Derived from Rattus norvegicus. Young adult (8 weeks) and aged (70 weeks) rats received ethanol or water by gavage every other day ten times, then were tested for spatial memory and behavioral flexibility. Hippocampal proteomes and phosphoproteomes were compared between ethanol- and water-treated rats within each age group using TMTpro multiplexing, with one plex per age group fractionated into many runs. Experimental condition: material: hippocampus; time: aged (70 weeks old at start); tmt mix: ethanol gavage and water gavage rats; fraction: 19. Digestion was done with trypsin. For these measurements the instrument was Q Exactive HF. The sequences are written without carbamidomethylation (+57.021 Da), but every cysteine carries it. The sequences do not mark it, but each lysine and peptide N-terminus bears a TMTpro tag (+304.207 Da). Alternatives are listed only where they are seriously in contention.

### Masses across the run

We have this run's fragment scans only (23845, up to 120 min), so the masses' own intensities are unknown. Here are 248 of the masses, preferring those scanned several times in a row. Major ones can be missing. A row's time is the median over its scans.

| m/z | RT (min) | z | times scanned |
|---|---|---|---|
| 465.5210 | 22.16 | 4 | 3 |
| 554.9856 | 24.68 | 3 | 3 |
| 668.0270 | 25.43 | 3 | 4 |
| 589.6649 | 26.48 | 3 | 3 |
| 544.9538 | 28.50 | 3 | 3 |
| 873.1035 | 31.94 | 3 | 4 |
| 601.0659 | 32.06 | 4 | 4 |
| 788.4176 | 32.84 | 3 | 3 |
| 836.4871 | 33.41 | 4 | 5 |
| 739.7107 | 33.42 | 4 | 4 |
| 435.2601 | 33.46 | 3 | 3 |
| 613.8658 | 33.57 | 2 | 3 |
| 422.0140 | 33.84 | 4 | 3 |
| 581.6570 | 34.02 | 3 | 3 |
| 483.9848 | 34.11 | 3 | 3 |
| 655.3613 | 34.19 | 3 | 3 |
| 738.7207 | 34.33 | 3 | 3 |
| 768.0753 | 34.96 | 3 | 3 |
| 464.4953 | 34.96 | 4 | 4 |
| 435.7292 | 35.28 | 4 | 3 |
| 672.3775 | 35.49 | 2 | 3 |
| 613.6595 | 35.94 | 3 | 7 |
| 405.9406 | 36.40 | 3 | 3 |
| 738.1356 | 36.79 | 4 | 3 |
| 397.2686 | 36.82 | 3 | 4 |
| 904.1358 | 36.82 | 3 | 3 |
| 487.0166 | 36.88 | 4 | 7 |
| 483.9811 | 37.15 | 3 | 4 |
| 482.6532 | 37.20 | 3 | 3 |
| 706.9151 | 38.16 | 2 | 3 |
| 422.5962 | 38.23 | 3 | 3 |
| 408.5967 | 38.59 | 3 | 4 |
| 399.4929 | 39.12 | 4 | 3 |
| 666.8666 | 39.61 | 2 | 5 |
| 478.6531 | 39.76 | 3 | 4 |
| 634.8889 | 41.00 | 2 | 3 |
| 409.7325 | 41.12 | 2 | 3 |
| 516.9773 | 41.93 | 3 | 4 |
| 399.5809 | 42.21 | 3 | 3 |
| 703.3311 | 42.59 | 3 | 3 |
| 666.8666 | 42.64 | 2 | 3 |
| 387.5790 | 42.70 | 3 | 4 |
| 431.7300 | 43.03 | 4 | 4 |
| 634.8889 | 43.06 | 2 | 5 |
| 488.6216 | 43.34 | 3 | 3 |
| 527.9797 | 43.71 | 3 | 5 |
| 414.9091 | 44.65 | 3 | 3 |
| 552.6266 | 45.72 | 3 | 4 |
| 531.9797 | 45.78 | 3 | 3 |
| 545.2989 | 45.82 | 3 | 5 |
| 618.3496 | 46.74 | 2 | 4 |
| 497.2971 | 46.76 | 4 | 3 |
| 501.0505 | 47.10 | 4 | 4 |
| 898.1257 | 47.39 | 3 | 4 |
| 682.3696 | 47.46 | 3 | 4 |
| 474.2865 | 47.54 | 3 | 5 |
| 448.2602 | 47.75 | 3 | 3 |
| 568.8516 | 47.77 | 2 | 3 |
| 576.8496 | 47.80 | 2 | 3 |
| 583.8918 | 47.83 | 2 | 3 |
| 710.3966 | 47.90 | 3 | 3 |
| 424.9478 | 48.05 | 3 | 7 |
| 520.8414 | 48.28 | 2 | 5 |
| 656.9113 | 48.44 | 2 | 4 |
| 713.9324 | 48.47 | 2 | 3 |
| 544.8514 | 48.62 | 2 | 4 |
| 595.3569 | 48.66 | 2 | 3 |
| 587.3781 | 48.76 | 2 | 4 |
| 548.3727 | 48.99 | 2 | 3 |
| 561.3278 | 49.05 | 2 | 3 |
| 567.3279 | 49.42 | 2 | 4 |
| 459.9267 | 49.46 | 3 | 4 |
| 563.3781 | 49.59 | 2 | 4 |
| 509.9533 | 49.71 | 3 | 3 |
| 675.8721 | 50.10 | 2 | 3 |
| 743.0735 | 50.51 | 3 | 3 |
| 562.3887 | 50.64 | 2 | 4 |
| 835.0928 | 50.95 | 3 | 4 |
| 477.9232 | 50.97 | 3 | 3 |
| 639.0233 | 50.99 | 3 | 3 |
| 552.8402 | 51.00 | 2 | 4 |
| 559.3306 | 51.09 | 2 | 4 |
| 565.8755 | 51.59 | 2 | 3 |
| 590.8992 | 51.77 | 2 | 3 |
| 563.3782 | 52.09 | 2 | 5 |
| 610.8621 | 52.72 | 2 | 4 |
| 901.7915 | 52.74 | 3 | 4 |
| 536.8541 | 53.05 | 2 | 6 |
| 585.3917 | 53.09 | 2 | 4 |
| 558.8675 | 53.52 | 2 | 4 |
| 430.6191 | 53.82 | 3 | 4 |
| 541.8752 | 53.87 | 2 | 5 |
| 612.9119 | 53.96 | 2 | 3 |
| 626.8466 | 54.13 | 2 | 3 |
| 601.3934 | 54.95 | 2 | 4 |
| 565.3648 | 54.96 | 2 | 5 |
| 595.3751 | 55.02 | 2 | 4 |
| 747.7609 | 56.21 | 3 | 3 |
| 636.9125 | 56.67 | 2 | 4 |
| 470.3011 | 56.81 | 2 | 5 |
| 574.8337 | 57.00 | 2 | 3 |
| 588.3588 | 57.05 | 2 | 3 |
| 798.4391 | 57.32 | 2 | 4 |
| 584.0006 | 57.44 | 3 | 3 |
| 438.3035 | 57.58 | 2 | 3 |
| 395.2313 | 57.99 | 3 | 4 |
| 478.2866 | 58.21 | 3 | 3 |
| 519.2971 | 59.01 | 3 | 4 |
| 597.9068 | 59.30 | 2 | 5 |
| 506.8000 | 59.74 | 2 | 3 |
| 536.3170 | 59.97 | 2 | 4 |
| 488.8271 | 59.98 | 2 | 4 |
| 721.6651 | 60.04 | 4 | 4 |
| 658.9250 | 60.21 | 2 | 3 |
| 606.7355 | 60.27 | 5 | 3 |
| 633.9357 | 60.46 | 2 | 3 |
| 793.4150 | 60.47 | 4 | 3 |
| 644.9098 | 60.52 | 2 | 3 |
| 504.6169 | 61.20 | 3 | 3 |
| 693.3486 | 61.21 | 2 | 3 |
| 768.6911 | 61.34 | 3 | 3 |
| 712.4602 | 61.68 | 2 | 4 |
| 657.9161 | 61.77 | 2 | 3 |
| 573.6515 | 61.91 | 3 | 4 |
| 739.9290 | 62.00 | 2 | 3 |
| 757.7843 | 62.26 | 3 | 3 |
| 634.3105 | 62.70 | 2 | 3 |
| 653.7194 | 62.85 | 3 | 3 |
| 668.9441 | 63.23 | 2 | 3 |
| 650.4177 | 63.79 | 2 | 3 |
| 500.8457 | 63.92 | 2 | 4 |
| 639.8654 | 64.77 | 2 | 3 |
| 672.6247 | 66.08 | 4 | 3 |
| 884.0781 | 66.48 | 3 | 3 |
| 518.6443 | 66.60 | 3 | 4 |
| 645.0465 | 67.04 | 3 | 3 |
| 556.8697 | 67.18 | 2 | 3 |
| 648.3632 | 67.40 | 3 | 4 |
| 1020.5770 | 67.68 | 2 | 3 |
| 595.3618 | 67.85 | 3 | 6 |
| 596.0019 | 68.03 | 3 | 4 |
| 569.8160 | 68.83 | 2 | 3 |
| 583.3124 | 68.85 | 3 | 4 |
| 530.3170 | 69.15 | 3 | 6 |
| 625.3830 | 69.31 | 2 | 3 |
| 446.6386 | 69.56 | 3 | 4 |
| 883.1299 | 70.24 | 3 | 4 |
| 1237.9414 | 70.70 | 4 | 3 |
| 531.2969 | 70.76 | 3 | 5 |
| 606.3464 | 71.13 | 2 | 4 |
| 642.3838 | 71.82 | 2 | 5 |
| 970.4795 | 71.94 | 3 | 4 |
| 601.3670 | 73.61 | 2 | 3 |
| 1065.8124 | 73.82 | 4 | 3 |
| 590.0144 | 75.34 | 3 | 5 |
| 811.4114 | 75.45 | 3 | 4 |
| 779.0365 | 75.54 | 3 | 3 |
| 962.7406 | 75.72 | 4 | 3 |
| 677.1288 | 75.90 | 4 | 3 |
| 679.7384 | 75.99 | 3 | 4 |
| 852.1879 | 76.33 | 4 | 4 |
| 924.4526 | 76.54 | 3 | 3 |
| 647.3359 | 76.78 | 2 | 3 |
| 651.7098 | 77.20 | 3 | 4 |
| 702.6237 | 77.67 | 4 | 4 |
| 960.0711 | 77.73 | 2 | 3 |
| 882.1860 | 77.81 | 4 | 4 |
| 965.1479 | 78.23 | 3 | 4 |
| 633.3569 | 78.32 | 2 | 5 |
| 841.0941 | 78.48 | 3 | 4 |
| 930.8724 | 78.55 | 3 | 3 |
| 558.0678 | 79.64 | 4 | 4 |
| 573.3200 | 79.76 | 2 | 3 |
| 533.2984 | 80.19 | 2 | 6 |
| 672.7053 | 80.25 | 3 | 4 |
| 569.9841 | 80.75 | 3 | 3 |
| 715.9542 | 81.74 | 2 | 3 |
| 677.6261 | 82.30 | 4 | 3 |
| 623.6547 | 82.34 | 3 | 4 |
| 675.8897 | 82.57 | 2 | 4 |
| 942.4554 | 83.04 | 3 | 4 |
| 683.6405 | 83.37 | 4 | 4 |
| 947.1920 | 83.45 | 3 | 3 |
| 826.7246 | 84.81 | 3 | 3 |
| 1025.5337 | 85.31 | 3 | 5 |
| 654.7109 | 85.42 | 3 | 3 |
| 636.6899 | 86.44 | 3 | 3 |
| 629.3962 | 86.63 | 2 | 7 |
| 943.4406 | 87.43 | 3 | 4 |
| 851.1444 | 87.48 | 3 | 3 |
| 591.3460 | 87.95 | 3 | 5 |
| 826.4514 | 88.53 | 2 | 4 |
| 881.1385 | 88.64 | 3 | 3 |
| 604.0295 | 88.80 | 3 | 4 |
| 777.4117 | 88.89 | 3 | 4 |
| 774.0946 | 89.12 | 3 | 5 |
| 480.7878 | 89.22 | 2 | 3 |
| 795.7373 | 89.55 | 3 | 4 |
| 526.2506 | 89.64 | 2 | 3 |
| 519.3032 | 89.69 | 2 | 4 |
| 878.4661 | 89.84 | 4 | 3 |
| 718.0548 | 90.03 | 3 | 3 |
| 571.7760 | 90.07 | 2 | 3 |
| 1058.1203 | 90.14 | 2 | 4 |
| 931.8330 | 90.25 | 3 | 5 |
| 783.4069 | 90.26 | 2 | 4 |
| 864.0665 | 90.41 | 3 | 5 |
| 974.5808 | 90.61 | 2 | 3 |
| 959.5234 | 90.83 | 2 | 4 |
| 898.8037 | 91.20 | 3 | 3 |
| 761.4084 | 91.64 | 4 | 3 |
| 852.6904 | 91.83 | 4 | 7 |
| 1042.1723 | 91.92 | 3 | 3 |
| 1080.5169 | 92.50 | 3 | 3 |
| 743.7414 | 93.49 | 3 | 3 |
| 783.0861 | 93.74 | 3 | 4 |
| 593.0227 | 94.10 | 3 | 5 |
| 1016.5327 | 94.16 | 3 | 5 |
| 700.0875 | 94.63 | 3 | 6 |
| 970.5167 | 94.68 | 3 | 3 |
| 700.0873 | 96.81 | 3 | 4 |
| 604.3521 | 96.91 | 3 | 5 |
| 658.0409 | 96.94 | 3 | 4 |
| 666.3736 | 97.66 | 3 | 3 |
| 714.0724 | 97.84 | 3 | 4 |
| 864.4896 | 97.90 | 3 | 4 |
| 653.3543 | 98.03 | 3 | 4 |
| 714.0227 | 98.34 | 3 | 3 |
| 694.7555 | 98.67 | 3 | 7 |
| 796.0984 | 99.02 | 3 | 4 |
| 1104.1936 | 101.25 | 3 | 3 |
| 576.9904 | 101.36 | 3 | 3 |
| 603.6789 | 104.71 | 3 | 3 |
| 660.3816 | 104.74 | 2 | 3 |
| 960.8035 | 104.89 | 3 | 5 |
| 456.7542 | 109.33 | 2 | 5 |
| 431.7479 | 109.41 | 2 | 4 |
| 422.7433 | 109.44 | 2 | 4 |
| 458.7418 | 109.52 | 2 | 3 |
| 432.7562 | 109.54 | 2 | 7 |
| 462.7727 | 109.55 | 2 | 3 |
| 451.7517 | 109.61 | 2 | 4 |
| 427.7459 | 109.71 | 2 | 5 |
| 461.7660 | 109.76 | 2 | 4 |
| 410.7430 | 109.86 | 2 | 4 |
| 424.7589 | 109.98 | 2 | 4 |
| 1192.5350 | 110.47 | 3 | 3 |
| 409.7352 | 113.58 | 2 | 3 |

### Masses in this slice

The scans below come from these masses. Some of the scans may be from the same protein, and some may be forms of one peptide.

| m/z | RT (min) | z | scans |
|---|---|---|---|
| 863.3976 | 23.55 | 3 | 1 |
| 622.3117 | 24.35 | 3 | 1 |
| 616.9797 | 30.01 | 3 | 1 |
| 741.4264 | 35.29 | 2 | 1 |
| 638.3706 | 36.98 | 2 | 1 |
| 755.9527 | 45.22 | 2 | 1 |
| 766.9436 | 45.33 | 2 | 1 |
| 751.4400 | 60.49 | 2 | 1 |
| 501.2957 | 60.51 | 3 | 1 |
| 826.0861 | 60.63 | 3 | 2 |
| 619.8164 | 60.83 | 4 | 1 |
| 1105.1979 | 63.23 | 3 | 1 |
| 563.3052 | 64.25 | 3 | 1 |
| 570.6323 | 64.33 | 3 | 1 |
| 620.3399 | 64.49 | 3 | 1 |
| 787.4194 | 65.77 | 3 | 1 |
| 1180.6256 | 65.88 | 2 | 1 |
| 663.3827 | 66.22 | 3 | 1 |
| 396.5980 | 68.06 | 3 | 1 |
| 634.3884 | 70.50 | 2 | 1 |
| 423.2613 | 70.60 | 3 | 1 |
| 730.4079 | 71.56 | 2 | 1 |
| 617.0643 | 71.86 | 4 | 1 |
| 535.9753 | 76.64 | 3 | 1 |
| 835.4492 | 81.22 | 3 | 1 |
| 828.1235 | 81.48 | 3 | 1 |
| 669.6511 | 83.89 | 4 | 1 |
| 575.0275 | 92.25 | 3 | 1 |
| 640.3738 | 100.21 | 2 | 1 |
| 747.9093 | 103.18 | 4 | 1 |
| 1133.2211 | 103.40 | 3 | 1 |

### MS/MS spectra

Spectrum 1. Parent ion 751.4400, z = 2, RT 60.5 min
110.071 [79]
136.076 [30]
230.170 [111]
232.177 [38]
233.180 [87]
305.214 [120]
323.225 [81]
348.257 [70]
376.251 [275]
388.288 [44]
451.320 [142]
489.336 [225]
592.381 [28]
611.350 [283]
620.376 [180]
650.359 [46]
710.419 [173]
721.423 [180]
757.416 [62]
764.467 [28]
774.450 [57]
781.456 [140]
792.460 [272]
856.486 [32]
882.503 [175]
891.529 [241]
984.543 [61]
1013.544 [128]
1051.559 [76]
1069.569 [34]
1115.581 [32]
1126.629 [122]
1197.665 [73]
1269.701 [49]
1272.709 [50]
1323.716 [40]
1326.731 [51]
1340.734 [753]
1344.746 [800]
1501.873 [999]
Proposed peptide: ALMTAVCK
How sure: 0.99
Explained peaks:
- tag ion, 305.214
- a1, 348.257
- b1, 376.251
- y1, 451.320
- b2, 489.336
- a3, 592.381
- y2, 611.350
- b3, 620.376
- y3, 710.419
- b4, 721.423
- a5, 764.467
- b5-H2O, 774.450
- y4, 781.456
- b5, 792.460
- y5, 882.503
- b6, 891.529
- y6, 1013.544
- b7, 1051.559
- y7, 1126.629
- precursor, 1501.873

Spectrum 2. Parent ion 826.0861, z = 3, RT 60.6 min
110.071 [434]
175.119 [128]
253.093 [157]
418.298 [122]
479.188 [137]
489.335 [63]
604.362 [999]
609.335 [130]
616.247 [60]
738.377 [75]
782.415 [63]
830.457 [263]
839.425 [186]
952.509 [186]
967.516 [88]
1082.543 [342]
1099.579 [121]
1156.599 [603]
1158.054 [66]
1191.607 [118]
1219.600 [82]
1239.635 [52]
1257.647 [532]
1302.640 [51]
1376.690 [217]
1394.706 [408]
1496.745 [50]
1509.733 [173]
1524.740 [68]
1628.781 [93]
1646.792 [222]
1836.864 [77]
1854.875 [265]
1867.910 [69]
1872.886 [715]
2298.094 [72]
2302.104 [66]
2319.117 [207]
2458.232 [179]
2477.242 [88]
Proposed peptide: IADPEHDHTGFLTEYVATR
How sure: 0.99
Explained peaks:
- immonium H, 110.071
- y1, 175.119
- internal HD, 253.093
- b1, 418.298
- internal DPEH, 479.188
- b2, 489.335
- b3, 604.362
- y5, 609.335
- internal PEHDH, 616.247
- y6, 738.377
- b5, 830.457
- y7, 839.425
- y8, 952.509
- b6, 967.516
- b7, 1082.543
- y9, 1099.579
- y10, 1156.599
- a8, 1191.607
- b8, 1219.600
- y11-H2O, 1239.635
- y11, 1257.647
- b9-H2O, 1302.640
- y12-H2O, 1376.690
- y12, 1394.706
- a11, 1496.745
- y13, 1509.733
- b11, 1524.740
- y14-H2O, 1628.781
- y14, 1646.792
- y16-H2O, 1854.875
- b14, 1867.910
- y16, 1872.886

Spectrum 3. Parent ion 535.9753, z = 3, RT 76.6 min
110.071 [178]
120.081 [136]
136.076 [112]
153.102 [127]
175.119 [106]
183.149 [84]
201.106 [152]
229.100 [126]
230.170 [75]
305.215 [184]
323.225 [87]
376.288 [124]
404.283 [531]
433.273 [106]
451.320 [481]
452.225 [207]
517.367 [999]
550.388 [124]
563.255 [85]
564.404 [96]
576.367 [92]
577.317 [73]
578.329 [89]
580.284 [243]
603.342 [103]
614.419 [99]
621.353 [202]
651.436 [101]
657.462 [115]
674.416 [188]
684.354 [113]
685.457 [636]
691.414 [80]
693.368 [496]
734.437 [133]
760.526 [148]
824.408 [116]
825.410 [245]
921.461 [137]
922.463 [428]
Proposed peptide: VLPAPMLQYGGR
How sure: 0.99
Explained peaks:
- immonium Y, 136.076
- y1, 175.119
- internal PM-CO, 201.106
- internal PM, 229.100
- tag ion, 305.215
- a1, 376.288
- b1, 404.283
- y4, 452.225
- b2, 517.367
- y5-NH3, 563.255
- y5, 580.284
- b3, 614.419
- a4, 657.462
- b4, 685.457
- y6, 693.368
- y7, 824.408
- y8, 921.461

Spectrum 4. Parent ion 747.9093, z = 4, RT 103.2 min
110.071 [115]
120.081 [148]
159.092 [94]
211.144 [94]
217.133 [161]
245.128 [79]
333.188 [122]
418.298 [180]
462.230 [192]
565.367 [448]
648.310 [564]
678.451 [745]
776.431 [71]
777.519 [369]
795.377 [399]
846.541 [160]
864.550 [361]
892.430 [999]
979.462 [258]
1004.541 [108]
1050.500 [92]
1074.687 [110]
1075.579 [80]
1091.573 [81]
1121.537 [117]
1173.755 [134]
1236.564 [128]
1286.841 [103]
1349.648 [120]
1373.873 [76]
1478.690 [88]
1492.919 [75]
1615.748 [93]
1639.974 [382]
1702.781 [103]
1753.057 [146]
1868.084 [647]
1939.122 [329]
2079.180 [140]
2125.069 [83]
Proposed peptide: LFLVSPLVISHEIDAASPFWEASR
How sure: 0.99
Explained peaks:
- immonium H, 110.071
- immonium F, 120.081
- immonium W, 159.092
- internal PL, 211.144
- internal PF-CO, 217.133
- internal PF, 245.128
- y3, 333.188
- b1, 418.298
- y4, 462.230
- b2, 565.367
- y5, 648.310
- b3, 678.451
- b4, 777.519
- y6, 795.377
- b5-H2O, 846.541
- b5, 864.550
- y7, 892.430
- y8, 979.462
- y9, 1050.500
- b7, 1074.687
- y10, 1121.537
- b8, 1173.755
- y11, 1236.564
- b9, 1286.841
- y12, 1349.648
- b10, 1373.873
- y13, 1478.690
- b11-H2O, 1492.919
- y14, 1615.748
- b12, 1639.974
- y15, 1702.781
- b13, 1753.057
- b14, 1868.084
- b15, 1939.122
- b17-H2O, 2079.180
- y19, 2125.069

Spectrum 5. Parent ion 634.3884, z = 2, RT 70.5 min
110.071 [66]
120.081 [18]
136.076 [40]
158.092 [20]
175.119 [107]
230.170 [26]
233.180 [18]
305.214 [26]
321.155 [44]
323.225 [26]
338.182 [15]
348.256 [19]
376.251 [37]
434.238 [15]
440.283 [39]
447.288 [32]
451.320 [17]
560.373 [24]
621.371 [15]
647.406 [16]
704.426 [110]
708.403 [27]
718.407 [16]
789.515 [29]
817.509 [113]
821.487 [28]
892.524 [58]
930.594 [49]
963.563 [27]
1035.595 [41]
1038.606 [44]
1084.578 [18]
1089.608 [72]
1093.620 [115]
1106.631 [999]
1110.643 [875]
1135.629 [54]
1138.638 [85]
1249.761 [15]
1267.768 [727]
Proposed peptide: AALSGLLYR
How sure: 0.99
Explained peaks:
- immonium Y, 136.076
- y1-NH3, 158.092
- y1, 175.119
- tag ion, 305.214
- y2-NH3, 321.155
- y2, 338.182
- a1, 348.256
- b1, 376.251
- y3-NH3, 434.238
- b2, 447.288
- b3, 560.373
- y5, 621.371
- b4, 647.406
- b5, 704.426
- y6, 708.403
- a6, 789.515
- b6, 817.509
- y7, 821.487
- y8, 892.524
- b7, 930.594
- precursor, 1267.768

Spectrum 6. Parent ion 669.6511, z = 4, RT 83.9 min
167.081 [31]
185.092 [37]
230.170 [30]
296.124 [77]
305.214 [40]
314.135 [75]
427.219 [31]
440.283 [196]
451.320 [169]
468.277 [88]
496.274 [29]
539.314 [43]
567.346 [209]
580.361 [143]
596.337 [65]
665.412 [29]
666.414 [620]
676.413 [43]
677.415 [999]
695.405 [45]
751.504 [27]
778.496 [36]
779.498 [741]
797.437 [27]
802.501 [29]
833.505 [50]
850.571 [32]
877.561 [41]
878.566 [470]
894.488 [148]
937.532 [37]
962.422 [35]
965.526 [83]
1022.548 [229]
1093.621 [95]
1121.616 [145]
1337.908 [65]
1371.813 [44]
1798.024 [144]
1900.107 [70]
Proposed peptide: no confident match

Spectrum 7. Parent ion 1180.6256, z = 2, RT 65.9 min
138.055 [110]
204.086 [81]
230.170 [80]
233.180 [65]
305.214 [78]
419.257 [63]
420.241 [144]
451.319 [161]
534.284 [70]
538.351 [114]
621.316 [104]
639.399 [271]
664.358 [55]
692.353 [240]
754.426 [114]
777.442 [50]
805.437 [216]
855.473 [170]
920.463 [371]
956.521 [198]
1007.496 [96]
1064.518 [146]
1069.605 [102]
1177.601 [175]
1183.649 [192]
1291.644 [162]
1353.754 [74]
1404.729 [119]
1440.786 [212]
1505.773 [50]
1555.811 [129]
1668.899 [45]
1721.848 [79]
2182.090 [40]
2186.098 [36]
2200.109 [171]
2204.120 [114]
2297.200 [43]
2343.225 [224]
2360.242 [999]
Proposed peptide: N[Deamidated]NSAIDSGINLTTDTSK
How sure: 0.65
Also possible: NN[Deamidated]SAIDSGINLTTDTSK 0.30
Too few site-determining ions to place the modification firmly.
Explained peaks, assuming the first:
- tag ion, 305.214
- b1, 420.241
- y1, 451.319
- b2, 534.284
- y2, 538.351
- b3, 621.316
- y3, 639.399
- a4, 664.358
- b4, 692.353
- y4, 754.426
- a5, 777.442
- b5, 805.437
- y5, 855.473
- b6, 920.463
- y6, 956.521
- b7, 1007.496
- b8, 1064.518
- y7, 1069.605
- b9, 1177.601
- y8, 1183.649
- b10, 1291.644
- y10, 1353.754
- b11, 1404.729
- y11, 1440.786
- b12, 1505.773
- y12, 1555.811
- y13, 1668.899
- b14, 1721.848
- precursor, 2360.242

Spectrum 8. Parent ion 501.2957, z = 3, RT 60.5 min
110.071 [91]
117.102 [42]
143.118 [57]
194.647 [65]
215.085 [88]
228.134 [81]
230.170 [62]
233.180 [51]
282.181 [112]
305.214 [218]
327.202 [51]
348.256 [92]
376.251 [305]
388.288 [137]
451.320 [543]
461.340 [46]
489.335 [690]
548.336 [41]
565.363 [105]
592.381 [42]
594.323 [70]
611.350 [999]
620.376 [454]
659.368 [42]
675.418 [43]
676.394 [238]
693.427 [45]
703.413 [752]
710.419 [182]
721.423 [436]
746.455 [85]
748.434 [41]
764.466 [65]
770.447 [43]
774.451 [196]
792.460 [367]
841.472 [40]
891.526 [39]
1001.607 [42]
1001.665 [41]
Same neutral mass as scan 1, at another charge and at about the same time. Recurring here: that scan's b2, b3, b4, b5, b6, y1, y2 and y3.
Proposed peptide: ALMTAVCK
How sure: 0.99
Explained peaks:
- tag ion, 305.214
- a1, 348.256
- b1, 376.251
- y1, 451.320
- a2, 461.340
- b2, 489.335
- a3, 592.381
- y2-NH3, 594.323
- y2, 611.350
- b3, 620.376
- a4, 693.427
- b4-H2O, 703.413
- y3, 710.419
- b4, 721.423
- a5, 764.466
- b5-H2O, 774.451
- b5, 792.460
- b6, 891.526

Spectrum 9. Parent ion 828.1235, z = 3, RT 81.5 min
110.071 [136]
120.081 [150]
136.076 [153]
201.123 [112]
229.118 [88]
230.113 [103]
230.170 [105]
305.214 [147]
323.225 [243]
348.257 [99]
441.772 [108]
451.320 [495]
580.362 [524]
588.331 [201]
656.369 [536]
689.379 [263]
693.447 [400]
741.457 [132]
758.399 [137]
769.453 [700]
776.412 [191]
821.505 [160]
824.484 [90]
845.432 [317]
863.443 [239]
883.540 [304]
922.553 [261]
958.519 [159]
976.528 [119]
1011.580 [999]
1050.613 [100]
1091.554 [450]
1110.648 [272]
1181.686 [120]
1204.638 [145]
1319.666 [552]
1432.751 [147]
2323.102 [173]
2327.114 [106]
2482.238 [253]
Proposed peptide: GPETSSLDLDIQTQLEK
How sure: 0.99
Explained peaks:
- internal SL, 201.123
- internal LD, 229.118
- internal QT, 230.113
- tag ion, 305.214
- y1, 451.320
- y2, 580.362
- b3, 588.331
- b4, 689.379
- y3, 693.447
- b5-H2O, 758.399
- b5, 776.412
- y4, 821.505
- b6-H2O, 845.432
- b6, 863.443
- y5, 922.553
- b7-H2O, 958.519
- b7, 976.528
- y6, 1050.613
- b8, 1091.554
- b9, 1204.638
- b10, 1319.666
- b11, 1432.751

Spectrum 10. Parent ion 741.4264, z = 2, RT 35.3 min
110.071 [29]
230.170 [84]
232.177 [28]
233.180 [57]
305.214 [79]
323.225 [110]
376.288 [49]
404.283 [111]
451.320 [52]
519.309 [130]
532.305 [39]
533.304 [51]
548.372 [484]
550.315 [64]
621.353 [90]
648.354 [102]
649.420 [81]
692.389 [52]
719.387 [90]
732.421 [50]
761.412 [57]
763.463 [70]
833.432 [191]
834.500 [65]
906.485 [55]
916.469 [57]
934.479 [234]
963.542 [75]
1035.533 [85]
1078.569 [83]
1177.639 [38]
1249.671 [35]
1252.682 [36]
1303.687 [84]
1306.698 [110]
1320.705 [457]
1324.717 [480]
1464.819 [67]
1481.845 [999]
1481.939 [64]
Proposed peptide: VDEANTPK
How sure: 0.99
Explained peaks:
- tag ion, 305.214
- a1, 376.288
- b1, 404.283
- y1, 451.320
- b2, 519.309
- y2, 548.372
- b3, 648.354
- y3, 649.420
- b4, 719.387
- precursor-H2O^2+, 732.421
- y4, 763.463
- b5, 833.432
- y5, 834.500
- a6, 906.485
- b6-H2O, 916.469
- b6, 934.479
- y6, 963.542
- y7, 1078.569
- precursor, 1481.845

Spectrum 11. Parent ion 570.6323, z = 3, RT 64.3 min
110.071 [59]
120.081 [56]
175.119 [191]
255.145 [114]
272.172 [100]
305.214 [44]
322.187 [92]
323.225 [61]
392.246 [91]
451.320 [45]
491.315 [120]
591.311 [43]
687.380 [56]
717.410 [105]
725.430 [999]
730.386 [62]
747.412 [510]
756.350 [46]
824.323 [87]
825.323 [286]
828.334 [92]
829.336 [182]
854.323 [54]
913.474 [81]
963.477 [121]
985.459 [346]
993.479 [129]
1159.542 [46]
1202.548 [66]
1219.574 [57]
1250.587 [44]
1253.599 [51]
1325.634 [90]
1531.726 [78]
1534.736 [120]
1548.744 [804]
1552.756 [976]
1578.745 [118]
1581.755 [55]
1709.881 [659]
Proposed peptide: SVPEMDPAATIPR with a sodium ion in place of a proton (+21.982 Da); the site is not settled
How sure: 0.90
Explained peaks:
- y1, 175.119
- y2-NH3, 255.145
- y2, 272.172
- tag ion, 305.214
- b1, 392.246
- b2, 491.315
- b4, 717.410
- y7, 725.430
- b6, 985.459
- y9, 993.479
- y11-NH3, 1202.548
- y11, 1219.574
- b10, 1325.634
- precursor, 1709.881

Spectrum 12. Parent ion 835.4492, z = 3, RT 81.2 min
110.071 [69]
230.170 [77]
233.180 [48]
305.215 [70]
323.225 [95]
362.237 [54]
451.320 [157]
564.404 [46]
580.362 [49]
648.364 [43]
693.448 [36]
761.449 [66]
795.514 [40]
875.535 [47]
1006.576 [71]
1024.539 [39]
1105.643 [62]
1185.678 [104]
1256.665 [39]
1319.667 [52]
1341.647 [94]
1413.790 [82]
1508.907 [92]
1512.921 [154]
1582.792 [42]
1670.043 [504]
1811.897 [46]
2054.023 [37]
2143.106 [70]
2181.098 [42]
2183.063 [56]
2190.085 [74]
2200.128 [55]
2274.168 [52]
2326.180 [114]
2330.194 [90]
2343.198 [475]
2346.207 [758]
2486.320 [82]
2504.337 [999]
Proposed peptide: not identified

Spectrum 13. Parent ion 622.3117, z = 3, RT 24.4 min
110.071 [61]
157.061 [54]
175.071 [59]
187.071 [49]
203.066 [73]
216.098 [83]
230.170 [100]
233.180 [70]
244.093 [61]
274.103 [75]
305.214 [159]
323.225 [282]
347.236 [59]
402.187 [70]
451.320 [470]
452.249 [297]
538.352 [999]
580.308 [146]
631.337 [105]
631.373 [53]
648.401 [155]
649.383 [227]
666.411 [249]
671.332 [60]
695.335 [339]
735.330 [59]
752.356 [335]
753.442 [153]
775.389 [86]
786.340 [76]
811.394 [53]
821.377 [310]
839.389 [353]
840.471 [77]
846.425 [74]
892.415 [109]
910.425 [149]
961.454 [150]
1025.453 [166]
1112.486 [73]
Proposed peptide: M[Oxidation]QDGSADSSQSK
How sure: 0.99
Explained peaks:
- internal SS-H2O, 157.061
- internal SS, 175.071
- internal AD, 187.071
- internal DS, 203.066
- internal SQ, 216.098
- internal QD, 244.093
- internal SAD, 274.103
- tag ion, 305.214
- y1, 451.320
- b1, 452.249
- y2, 538.352
- b2, 580.308
- b3-CH4SO, 631.337
- y3-H2O, 648.401
- y3-NH3, 649.383
- y3, 666.411
- b3, 695.335
- b4-NH3, 735.330
- b4, 752.356
- y4, 753.442
- b5-CH4SO, 775.389
- a5, 811.394
- b5-H2O, 821.377
- b5, 839.389
- y5, 840.471
- b6-CH4SO, 846.425
- b6-H2O, 892.415
- b6, 910.425
- b7-CH4SO, 961.454
- b7, 1025.453
- b8, 1112.486

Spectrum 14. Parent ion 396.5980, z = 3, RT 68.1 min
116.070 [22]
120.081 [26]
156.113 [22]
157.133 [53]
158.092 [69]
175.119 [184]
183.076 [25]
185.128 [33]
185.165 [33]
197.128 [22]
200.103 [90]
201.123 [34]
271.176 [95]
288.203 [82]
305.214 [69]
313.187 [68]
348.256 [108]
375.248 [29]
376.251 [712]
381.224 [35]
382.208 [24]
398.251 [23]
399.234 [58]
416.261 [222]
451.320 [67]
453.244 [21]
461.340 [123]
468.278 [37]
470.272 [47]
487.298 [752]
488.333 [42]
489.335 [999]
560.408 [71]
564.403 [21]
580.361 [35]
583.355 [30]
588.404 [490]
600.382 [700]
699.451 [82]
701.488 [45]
Proposed peptide: ALVLAQIR
How sure: 0.99
Explained peaks:
- internal LA-CO, 157.133
- y1-NH3, 158.092
- y1, 175.119
- internal LA, 185.128
- internal AQ, 200.103
- y2-NH3, 271.176
- y2, 288.203
- tag ion, 305.214
- internal LAQ, 313.187
- a1, 348.256
- b1, 376.251
- y3-H2O, 398.251
- y3-NH3, 399.234
- y3, 416.261
- a2, 461.340
- y4-NH3, 470.272
- y4, 487.298
- b2, 489.335
- a3, 560.408
- y5-NH3, 583.355
- b3, 588.404
- y5, 600.382
- y6, 699.451
- b4, 701.488

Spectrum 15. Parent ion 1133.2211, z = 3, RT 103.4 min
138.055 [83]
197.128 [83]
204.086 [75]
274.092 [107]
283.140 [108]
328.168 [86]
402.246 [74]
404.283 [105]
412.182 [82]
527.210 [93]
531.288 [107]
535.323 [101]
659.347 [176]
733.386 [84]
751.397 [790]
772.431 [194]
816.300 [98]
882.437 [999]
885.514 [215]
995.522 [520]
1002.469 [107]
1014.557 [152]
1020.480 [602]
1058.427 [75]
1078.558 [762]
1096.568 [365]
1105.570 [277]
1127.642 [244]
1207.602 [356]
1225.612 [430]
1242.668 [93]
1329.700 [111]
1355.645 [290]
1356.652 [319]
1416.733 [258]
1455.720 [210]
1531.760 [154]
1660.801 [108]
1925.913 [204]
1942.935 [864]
Proposed peptide: VMSEMLTEMVPGQEDSSDLELLQELNR
How sure: 0.99
Explained peaks:
- internal VP, 197.128
- internal PGQ, 283.140
- internal MVP, 328.168
- y3, 402.246
- b1, 404.283
- internal PGQE, 412.182
- internal PGQED, 527.210
- y4, 531.288
- b2, 535.323
- y5, 659.347
- b4-H2O, 733.386
- b4, 751.397
- y6, 772.431
- b5, 882.437
- y7, 885.514
- b6, 995.522
- y8, 1014.557
- b7-H2O, 1078.558
- b7, 1096.568
- y9, 1127.642
- b8-H2O, 1207.602
- b8, 1225.612
- y10, 1242.668
- y11, 1329.700
- b9, 1356.652
- y12, 1416.733
- b10, 1455.720
- y13, 1531.760
- y14, 1660.801
- y17-NH3, 1925.913
- y17, 1942.935

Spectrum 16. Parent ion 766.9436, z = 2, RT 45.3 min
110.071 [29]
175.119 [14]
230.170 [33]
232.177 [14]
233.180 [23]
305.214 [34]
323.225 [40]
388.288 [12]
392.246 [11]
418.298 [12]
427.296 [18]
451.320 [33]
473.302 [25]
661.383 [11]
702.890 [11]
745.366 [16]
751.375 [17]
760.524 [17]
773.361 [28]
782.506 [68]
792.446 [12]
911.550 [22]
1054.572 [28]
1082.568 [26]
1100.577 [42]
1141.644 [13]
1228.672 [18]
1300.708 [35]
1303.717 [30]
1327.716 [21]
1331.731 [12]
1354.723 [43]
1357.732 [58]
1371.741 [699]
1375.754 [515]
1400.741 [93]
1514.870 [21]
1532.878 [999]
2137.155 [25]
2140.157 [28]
Proposed peptide: STEEPIVK with a sodium ion in place of a proton (+21.982 Da); the site is not settled
How sure: 0.40
Explained peaks:
- tag ion, 305.214
- b1, 392.246
- y1, 451.320
- a4, 745.366
- y4, 760.524
- b4, 773.361
- y5, 911.550
- a7, 1054.572
- b7, 1082.568
- y7, 1141.644
- precursor, 1532.878

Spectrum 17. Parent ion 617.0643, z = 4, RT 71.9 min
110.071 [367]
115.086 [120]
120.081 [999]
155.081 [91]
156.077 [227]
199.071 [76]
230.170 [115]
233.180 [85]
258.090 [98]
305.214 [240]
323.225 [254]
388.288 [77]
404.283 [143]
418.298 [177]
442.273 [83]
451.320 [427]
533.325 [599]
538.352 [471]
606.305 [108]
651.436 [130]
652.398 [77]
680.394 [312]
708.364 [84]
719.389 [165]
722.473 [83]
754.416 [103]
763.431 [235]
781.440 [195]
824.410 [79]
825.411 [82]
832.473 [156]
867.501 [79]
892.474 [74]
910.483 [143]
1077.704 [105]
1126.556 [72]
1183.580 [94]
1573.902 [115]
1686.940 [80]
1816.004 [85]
Proposed peptide: LDFTESEGPCSSEALSK
How sure: 0.99
Explained peaks:
- immonium F, 120.081
- internal GP, 155.081
- internal PC, 258.090
- tag ion, 305.214
- b1, 418.298
- y1, 451.320
- b2, 533.325
- y2, 538.352
- y3, 651.436
- a3, 652.398
- b3, 680.394
- y4, 722.473
- b4-H2O, 763.431
- b4, 781.440
- b5-H2O, 892.474
- b5, 910.483
- b7, 1126.556
- b8, 1183.580

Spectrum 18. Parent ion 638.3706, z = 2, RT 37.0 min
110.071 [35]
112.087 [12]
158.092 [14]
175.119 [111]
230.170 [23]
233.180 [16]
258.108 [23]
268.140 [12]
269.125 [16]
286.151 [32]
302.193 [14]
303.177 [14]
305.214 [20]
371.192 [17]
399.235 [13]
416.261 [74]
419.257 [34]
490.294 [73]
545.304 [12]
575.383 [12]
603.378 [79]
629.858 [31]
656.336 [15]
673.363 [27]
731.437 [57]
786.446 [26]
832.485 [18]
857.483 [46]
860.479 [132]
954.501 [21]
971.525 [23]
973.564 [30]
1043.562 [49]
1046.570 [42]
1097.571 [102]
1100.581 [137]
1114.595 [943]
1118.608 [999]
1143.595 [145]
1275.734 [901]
Proposed peptide: NAIQEIQR
How sure: 0.99
Explained peaks:
- immonium R-NH3, 112.087
- y1-NH3, 158.092
- y1, 175.119
- y2-NH3, 286.151
- y2, 303.177
- tag ion, 305.214
- y3-NH3, 399.235
- y3, 416.261
- b1, 419.257
- b2, 490.294
- y4, 545.304
- a3, 575.383
- b3, 603.378
- precursor-NH3^2+, 629.858
- y5-NH3, 656.336
- y5, 673.363
- b4, 731.437
- y6, 786.446
- a5, 832.485
- y7, 857.483
- b5, 860.479
- b6, 973.564
- precursor, 1275.734

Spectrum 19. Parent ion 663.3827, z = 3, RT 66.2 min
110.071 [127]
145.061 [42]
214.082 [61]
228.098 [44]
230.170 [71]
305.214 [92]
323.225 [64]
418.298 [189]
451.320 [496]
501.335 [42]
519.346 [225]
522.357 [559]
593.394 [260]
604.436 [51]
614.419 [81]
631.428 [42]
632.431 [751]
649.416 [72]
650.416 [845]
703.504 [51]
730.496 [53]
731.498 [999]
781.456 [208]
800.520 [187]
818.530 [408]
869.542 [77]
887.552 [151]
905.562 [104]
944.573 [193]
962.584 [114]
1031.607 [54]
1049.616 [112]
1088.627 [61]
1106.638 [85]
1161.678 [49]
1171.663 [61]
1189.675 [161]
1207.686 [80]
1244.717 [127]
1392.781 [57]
Proposed peptide: ITLVSSGSGTMGAAK
How sure: 0.99
Explained peaks:
- internal SG, 145.061
- tag ion, 305.214
- b1, 418.298
- y1, 451.320
- b2-H2O, 501.335
- b2, 519.346
- y2, 522.357
- y3, 593.394
- a3, 604.436
- b3-H2O, 614.419
- b3, 632.431
- y4, 650.416
- a4, 703.504
- b4, 731.498
- y5, 781.456
- b5-H2O, 800.520
- b5, 818.530
- b6-H2O, 887.552
- b6, 905.562
- b7-H2O, 944.573
- b7, 962.584
- b8-H2O, 1031.607
- b8, 1049.616
- b9-H2O, 1088.627
- b9, 1106.638
- b10-H2O, 1189.675
- b10, 1207.686

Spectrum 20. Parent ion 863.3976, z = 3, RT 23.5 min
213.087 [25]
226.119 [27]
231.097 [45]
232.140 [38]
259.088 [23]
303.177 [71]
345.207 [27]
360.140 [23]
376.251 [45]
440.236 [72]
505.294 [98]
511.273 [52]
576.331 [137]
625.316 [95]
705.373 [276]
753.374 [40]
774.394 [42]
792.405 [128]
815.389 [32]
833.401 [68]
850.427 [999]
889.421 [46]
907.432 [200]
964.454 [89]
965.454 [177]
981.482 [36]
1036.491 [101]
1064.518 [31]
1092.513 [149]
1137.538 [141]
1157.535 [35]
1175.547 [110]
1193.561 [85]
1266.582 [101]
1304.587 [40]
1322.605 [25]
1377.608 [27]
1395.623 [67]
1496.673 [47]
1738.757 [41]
Proposed peptide: AEAESDGQTEETADPQNAHAGR
How sure: 0.99
Explained peaks:
- internal DP, 213.087
- internal PQ, 226.119
- internal TE, 231.097
- y2, 232.140
- y3, 303.177
- internal TEE, 360.140
- b1, 376.251
- y4, 440.236
- b2, 505.294
- y5, 511.273
- b3, 576.331
- y6, 625.316
- b4, 705.373
- y7, 753.374
- b5-H2O, 774.394
- b5, 792.405
- y8-NH3, 833.401
- y8, 850.427
- b6-H2O, 889.421
- b6, 907.432
- b7, 964.454
- y9, 965.454
- y10, 1036.491
- a8, 1064.518
- b8, 1092.513
- y11, 1137.538
- b9-H2O, 1175.547
- b9, 1193.561
- y12, 1266.582
- b10-H2O, 1304.587
- b10, 1322.605
- y13-H2O, 1377.608
- y13, 1395.623
- y14, 1496.673
- b14, 1738.757

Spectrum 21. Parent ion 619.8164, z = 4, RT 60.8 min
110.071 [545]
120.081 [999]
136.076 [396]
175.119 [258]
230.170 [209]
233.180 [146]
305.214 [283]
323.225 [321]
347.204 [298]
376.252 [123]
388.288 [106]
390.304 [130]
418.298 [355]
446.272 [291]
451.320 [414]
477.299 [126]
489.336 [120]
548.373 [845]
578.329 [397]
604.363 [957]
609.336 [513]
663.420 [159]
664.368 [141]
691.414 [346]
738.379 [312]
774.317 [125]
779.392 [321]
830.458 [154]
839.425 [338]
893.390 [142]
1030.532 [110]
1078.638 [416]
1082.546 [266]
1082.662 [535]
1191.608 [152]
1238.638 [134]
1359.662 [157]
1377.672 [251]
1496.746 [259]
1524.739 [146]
The same neutral mass as scan 2, at another charge and at about the same time. Shared peaks include that scan's b3, b5, b7, b11, y1, y5, y6 and y7.
Proposed peptide: IADPEHDHTGFLTEYVATR
How sure: 0.99
Explained peaks:
- immonium H, 110.071
- immonium F, 120.081
- immonium Y, 136.076
- y1, 175.119
- tag ion, 305.214
- y3, 347.204
- a1, 390.304
- b1, 418.298
- y4, 446.272
- b2, 489.336
- b3, 604.363
- y5, 609.336
- y6, 738.379
- b5, 830.458
- y7, 839.425
- b7, 1082.546
- b10-H2O, 1359.662
- b10, 1377.672
- a11, 1496.746
- b11, 1524.739

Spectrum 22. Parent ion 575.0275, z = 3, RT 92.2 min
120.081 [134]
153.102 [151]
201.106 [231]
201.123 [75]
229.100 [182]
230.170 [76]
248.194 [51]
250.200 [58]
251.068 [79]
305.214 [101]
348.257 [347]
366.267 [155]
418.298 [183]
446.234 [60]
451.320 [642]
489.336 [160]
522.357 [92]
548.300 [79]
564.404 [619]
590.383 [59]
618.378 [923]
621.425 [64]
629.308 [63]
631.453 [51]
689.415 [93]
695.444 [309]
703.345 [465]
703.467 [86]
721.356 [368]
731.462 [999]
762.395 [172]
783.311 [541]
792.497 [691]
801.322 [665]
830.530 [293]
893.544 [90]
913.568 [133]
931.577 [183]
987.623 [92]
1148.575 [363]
Proposed peptide: LAELVTPMLK
How sure: 0.99
Explained peaks:
- internal PM-CO, 201.106
- internal VT, 201.123
- internal PM, 229.100
- tag ion, 305.214
- b1, 418.298
- y1, 451.320
- b2, 489.336
- y2, 564.404
- a3, 590.383
- b3, 618.378
- y3, 695.444
- a4, 703.467
- b4, 731.462
- y4, 792.497
- b5, 830.530
- y5, 893.544
- b6-H2O, 913.568
- b6, 931.577

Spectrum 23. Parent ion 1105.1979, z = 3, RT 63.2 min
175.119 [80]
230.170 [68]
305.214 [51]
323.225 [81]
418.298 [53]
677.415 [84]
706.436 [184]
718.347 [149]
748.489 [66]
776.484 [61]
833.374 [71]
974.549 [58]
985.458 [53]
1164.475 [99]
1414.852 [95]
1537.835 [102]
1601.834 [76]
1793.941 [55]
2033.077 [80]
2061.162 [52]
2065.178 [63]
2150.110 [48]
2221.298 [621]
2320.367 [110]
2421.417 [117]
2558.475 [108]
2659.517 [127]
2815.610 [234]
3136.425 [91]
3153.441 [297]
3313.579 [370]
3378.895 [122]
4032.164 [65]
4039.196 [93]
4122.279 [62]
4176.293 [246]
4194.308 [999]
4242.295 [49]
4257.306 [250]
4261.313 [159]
Proposed peptide: IYCEDKQTFLQDSEDDGETAAGGR
How sure: 0.90
Explained peaks:
- y1, 175.119
- tag ion, 305.214
- b1, 418.298
- y8, 718.347
- y9, 833.374
- b5, 985.458
- y12, 1164.475
- b9, 1793.941
- b12, 2150.110
- precursor, 3313.579

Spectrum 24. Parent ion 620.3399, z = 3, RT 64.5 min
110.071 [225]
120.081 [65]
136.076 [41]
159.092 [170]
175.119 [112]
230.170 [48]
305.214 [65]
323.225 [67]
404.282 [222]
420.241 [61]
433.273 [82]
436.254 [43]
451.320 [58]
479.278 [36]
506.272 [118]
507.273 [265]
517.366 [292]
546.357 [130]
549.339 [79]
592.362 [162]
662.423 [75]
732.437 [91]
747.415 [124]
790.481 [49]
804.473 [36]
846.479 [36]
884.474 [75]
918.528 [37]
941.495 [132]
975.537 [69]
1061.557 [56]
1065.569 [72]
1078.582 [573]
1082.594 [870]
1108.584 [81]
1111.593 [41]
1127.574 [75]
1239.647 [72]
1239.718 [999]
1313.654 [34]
Proposed peptide: QLWWGHQIPAYR
How sure: 0.99
Explained peaks:
- immonium H, 110.071
- immonium Y, 136.076
- immonium W, 159.092
- y1, 175.119
- tag ion, 305.214
- b1, 433.273
- y4, 506.272
- b2, 546.357
- b3, 732.437
- y6, 747.415
- y7, 884.474
- y8, 941.495
- b5, 975.537
- y9, 1127.574
- y10, 1313.654

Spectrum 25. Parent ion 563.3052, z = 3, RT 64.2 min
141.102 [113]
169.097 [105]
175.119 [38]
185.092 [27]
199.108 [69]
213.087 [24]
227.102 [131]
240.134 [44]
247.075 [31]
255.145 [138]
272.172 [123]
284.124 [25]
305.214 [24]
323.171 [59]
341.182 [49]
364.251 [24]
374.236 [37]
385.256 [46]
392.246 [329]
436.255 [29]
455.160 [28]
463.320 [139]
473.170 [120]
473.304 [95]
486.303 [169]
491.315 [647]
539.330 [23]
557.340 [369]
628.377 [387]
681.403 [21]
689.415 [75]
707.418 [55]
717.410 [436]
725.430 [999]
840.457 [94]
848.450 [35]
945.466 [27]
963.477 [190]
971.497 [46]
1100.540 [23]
Relative to scan 11, the neutral mass is about 21.98 Da lighter. Recurring here: scan 11's b1, b2, b4, y1, y2 and y7. Shifted by that mass: scan 11's b6 to 963.477, y9 to 971.497.
Proposed peptide: SVPEMDPAATIPR
How sure: 0.99
Explained peaks:
- internal PA-CO, 141.102
- internal PA, 169.097
- y1, 175.119
- internal DP-CO, 185.092
- internal PE-CO, 199.108
- internal DP, 213.087
- internal PE, 227.102
- internal PAA, 240.134
- internal MD, 247.075
- y2-NH3, 255.145
- y2, 272.172
- internal DPA, 284.124
- tag ion, 305.214
- internal PAAT, 341.182
- a1, 364.251
- y3, 385.256
- b1, 392.246
- a2, 463.320
- internal PEMD, 473.170
- b2-H2O, 473.304
- y4, 486.303
- b2, 491.315
- y5-H2O, 539.330
- y5, 557.340
- y6, 628.377
- a4, 689.415
- y7-H2O, 707.418
- b4, 717.410
- y7, 725.430
- y8, 840.457
- b5, 848.450
- b6-H2O, 945.466
- b6, 963.477
- y9, 971.497
- y10, 1100.540

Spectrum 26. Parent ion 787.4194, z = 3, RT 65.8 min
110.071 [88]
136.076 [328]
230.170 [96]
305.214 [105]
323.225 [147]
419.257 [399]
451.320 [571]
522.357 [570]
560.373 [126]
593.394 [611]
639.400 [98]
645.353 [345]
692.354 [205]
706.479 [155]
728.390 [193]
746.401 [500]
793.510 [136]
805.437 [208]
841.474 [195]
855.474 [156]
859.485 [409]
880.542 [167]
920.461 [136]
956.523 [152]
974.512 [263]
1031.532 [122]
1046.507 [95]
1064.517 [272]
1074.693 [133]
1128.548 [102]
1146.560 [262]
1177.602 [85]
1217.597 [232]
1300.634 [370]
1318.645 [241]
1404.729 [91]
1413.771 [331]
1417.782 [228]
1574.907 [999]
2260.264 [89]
Proposed peptide: NN[Deamidated]SAIDSGINLTTDTSK
How sure: 0.85
Also possible: N[Deamidated]NSAIDSGINLTTDTSK 0.10
Too few site-determining ions to place the modification firmly.
Explained peaks, assuming the first:
- tag ion, 305.214
- b1, 419.257
- y1, 451.320
- y3, 639.400
- b4, 692.354
- b5, 805.437
- y5, 855.474
- b6, 920.461
- y6, 956.523
- b8-H2O, 1046.507
- b8, 1064.517
- b9, 1177.602
- b11, 1404.729
Probably mixed in: NPETLNGDATYSSLAAK [z=3] - y2 522.357, y3 593.394, b3 645.353, y4 706.479, b4 746.401, y5 793.510, b5 859.485, y6 880.542

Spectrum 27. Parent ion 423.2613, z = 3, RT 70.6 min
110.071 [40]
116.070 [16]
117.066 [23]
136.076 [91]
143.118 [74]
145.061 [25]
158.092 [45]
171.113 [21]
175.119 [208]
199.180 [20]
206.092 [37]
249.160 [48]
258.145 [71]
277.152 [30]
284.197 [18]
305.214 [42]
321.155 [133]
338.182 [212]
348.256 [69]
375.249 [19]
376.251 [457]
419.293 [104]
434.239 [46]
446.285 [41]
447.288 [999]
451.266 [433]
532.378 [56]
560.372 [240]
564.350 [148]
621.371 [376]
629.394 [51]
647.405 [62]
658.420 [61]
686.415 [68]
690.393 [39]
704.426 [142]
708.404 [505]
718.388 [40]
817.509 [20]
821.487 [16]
The same neutral mass as scan 5, at another charge and at about the same time. The peaks in common include that scan's b4, b5, b6, y1, y2, y5, y6 and y7.
Proposed peptide: AALSGLLYR
How sure: 0.99
Explained peaks:
- internal SG-CO, 117.066
- immonium Y, 136.076
- internal GL-CO, 143.118
- internal SG, 145.061
- y1-NH3, 158.092
- internal GL, 171.113
- y1, 175.119
- internal LY-CO, 249.160
- internal LSG, 258.145
- internal LY, 277.152
- internal GLL, 284.197
- tag ion, 305.214
- y2-NH3, 321.155
- y2, 338.182
- a1, 348.256
- b1, 376.251
- a2, 419.293
- y3-NH3, 434.239
- b2, 447.288
- y3, 451.266
- a3, 532.378
- b3, 560.372
- y4, 564.350
- y5, 621.371
- b4-H2O, 629.394
- b4, 647.405
- b5-H2O, 686.415
- y6-H2O, 690.393
- b5, 704.426
- y6, 708.404
- b6, 817.509
- y7, 821.487

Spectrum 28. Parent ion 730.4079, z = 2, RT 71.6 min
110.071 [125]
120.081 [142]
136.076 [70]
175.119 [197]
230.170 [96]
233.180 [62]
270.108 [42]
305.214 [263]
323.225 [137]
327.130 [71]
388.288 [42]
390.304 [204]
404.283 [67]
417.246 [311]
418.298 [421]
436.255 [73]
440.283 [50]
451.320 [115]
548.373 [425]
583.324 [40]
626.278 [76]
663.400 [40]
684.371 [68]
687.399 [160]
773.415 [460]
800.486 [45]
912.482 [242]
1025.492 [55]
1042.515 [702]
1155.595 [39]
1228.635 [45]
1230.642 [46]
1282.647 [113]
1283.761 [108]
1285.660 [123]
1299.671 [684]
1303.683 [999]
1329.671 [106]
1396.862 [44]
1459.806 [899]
Proposed peptide: LPGDLAGDLER
How sure: 0.99
Explained peaks:
- y1, 175.119
- internal PGD, 270.108
- tag ion, 305.214
- a1, 390.304
- y3, 417.246
- b1, 418.298
- b4, 687.399
- y7, 773.415
- b5, 800.486
- y10-NH3, 1025.492
- y10, 1042.515
- precursor, 1459.806

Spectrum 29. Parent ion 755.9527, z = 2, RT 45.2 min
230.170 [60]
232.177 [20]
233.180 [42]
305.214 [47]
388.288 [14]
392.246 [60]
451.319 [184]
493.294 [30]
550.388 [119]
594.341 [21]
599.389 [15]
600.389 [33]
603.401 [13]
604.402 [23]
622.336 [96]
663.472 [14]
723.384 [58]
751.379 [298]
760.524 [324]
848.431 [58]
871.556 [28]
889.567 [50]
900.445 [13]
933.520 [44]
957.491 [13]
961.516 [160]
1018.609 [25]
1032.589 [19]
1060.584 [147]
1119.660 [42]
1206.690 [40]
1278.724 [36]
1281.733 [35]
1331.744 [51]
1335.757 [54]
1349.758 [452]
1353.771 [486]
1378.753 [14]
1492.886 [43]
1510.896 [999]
Proposed peptide: STEEPIVK
How sure: 0.99
Explained peaks:
- tag ion, 305.214
- b1, 392.246
- y1, 451.319
- b2, 493.294
- y2, 550.388
- a3, 594.341
- b3, 622.336
- y3, 663.472
- a4, 723.384
- b4, 751.379
- y4, 760.524
- b5, 848.431
- y5-H2O, 871.556
- y5, 889.567
- a6, 933.520
- b6, 961.516
- y6, 1018.609
- a7, 1032.589
- b7, 1060.584
- y7, 1119.660
- precursor, 1510.896

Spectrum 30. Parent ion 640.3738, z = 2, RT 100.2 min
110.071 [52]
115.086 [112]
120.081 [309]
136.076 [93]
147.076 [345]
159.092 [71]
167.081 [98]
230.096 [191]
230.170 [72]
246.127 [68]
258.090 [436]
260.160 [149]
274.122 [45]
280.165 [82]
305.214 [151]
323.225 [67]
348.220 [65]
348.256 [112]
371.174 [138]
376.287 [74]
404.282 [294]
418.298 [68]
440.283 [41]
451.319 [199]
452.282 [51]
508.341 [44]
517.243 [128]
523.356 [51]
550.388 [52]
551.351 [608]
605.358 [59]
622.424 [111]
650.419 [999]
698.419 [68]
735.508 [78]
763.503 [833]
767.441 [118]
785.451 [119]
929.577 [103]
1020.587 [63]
Proposed peptide: VFVLPCIQ
How sure: 0.98
Explained peaks:
- immonium F, 120.081
- y1, 147.076
- internal PC-CO, 230.096
- internal CI-CO, 246.127
- internal PC, 258.090
- y2, 260.160
- internal CI, 274.122
- tag ion, 305.214
- internal LPC, 371.174
- a1, 376.287
- b1, 404.282
- y4, 517.243
- a2, 523.356
- b2, 551.351
- a3, 622.424
- b3, 650.419
- a4, 735.508
- b4, 763.503
- b6, 1020.587

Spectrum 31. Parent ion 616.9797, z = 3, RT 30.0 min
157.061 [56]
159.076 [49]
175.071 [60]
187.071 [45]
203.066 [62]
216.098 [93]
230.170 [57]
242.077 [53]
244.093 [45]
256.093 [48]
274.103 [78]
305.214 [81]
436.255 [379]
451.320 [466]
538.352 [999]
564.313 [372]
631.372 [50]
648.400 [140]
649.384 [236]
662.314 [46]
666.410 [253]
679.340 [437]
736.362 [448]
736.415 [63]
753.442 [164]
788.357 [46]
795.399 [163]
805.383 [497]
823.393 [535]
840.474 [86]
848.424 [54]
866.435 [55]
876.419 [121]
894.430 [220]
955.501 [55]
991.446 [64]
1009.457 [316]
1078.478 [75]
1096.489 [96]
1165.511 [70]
Against scan 13, this peptide measures about 16.00 Da lighter. Shared peaks include scan 13's y1, y2, y3, y4 and y5. Shifted by that mass: that scan's b1 to 436.255, b2 to 564.313, b3 to 679.340, b4 to 736.362, b5 to 823.393.
Proposed peptide: MQDGSADSSQSK
How sure: 0.99
Explained peaks:
- internal SS-H2O, 157.061
- internal SA, 159.076
- internal SS, 175.071
- internal AD, 187.071
- internal DS, 203.066
- internal SQ, 216.098
- internal QD, 244.093
- internal SAD-H2O, 256.093
- internal SAD, 274.103
- tag ion, 305.214
- b1, 436.255
- y1, 451.320
- y2, 538.352
- b2, 564.313
- y3-H2O, 648.400
- y3-NH3, 649.384
- b3-NH3, 662.314
- y3, 666.410
- b3, 679.340
- b4, 736.362
- y4-NH3, 736.415
- y4, 753.442
- a5, 795.399
- b5-H2O, 805.383
- b5, 823.393
- y5, 840.474
- a6, 866.435
- b6-H2O, 876.419
- b6, 894.430
- y6, 955.501
- b7-H2O, 991.446
- b7, 1009.457
- b8-H2O, 1078.478
- b8, 1096.489
- b9-H2O, 1165.511

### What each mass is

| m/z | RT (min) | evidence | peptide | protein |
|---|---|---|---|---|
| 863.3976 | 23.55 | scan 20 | AEAESDGQTEETADPQNAHAGR | Eif4g3 |
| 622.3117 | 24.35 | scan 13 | M[Oxidation]QDGSADSSQSK | Atp2b2 |
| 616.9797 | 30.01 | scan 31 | MQDGSADSSQSK | Atp2b2 |
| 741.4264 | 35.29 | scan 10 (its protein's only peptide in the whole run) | VDEANTPK | Ksr2 (rests on one peptide) |
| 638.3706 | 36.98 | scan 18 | NAIQEIQR | Cul3 |
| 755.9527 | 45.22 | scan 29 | STEEPIVK | Cul3 |
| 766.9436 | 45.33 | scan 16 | STEEPIVK with a sodium ion in place of a proton (+21.982 Da); the site is not settled (only a guess) | Cul3, if the peptide is right |
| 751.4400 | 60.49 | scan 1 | ALMTAVCK | Eif4g3 |
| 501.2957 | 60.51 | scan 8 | ALMTAVCK | Eif4g3 |
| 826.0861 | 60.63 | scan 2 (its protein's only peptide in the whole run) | IADPEHDHTGFLTEYVATR | Mapk3 (rests on one peptide) |
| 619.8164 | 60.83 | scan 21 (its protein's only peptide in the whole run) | IADPEHDHTGFLTEYVATR | Mapk3 (rests on one peptide) |
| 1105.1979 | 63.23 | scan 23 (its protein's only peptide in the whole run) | IYCEDKQTFLQDSEDDGETAAGGR | Impact (rests on one peptide) |
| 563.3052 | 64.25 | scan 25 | SVPEMDPAATIPR | Tom1l2 |
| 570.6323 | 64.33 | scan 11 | SVPEMDPAATIPR, carrying a sodium ion in place of a proton (+21.982 Da) at an undetermined site | Tom1l2 |
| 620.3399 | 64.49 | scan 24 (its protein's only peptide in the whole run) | QLWWGHQIPAYR | Vars2 (rests on one peptide) |
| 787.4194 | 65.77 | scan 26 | NN[Deamidated]SAIDSGINLTTDTSK (site uncertain) | Atp2b2 |
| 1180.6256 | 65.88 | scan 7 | N[Deamidated]NSAIDSGINLTTDTSK (site uncertain) | Atp2b2 |
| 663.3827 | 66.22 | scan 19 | ITLVSSGSGTMGAAK | Flot1 |
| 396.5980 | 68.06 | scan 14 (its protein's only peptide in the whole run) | ALVLAQIR | Elp1 (rests on one peptide) |
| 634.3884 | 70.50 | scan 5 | AALSGLLYR | Hadhb |
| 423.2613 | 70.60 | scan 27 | AALSGLLYR | Hadhb |
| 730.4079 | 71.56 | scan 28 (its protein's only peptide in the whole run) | LPGDLAGDLER | Stard3 (rests on one peptide) |
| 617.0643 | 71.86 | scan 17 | LDFTESEGPCSSEALSK | Eif4g3 |
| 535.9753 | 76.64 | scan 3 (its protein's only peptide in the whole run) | VLPAPMLQYGGR | a variant or close relative of Ago1 (rests on one peptide) |
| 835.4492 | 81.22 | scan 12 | unassigned | - |
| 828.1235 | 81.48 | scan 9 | GPETSSLDLDIQTQLEK | Pex5l |
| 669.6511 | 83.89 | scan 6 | unassigned | - |
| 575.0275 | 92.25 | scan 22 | LAELVTPMLK | Eif4g3 |
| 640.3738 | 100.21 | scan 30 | VFVLPCIQ | Flot1 |
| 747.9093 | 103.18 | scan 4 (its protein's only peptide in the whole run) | LFLVSPLVISHEIDAASPFWEASR | Kcnj9 (rests on one peptide) |
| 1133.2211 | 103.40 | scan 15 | VMSEMLTEMVPGQEDSSDLELLQELNR | Tom1l2 |

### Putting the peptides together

- Scans 1, 8, 17, 20 and 22: 4 peptides of Eukaryotic translation initiation factor 4 gamma, 3 (Eif4g3, A0A8I6A378). These scans cover residues 658-679, 1504-1513, 1586-1602 and 1649-1656 of its 1769 residues.
- Scans 7, 13, 26 and 31: 2 peptides of Plasma membrane calcium-transporting ATPase 2 (Atp2b2, P11506). These scans cover residues 336-347 and 1209-1225 of its 1243 residues.
- Scans 11, 15 and 25: 2 peptides of Target of myb1 like 2 membrane trafficking protein (Tom1l2, A0A8I5ZP70). These scans cover residues 168-180 and 237-263 of its 528 residues.
- Scans 18 and 29: 2 peptides of Cullin-3 (Cul3, B5DF89). These scans cover residues 39-46 and 255-262 of its 768 residues. Scan 16 may belong here too.
- Scans 19 and 30: 2 peptides of Flotillin-1 (Flot1, Q9Z1E1). These scans cover residues 29-36 and 378-392 of its 428 residues.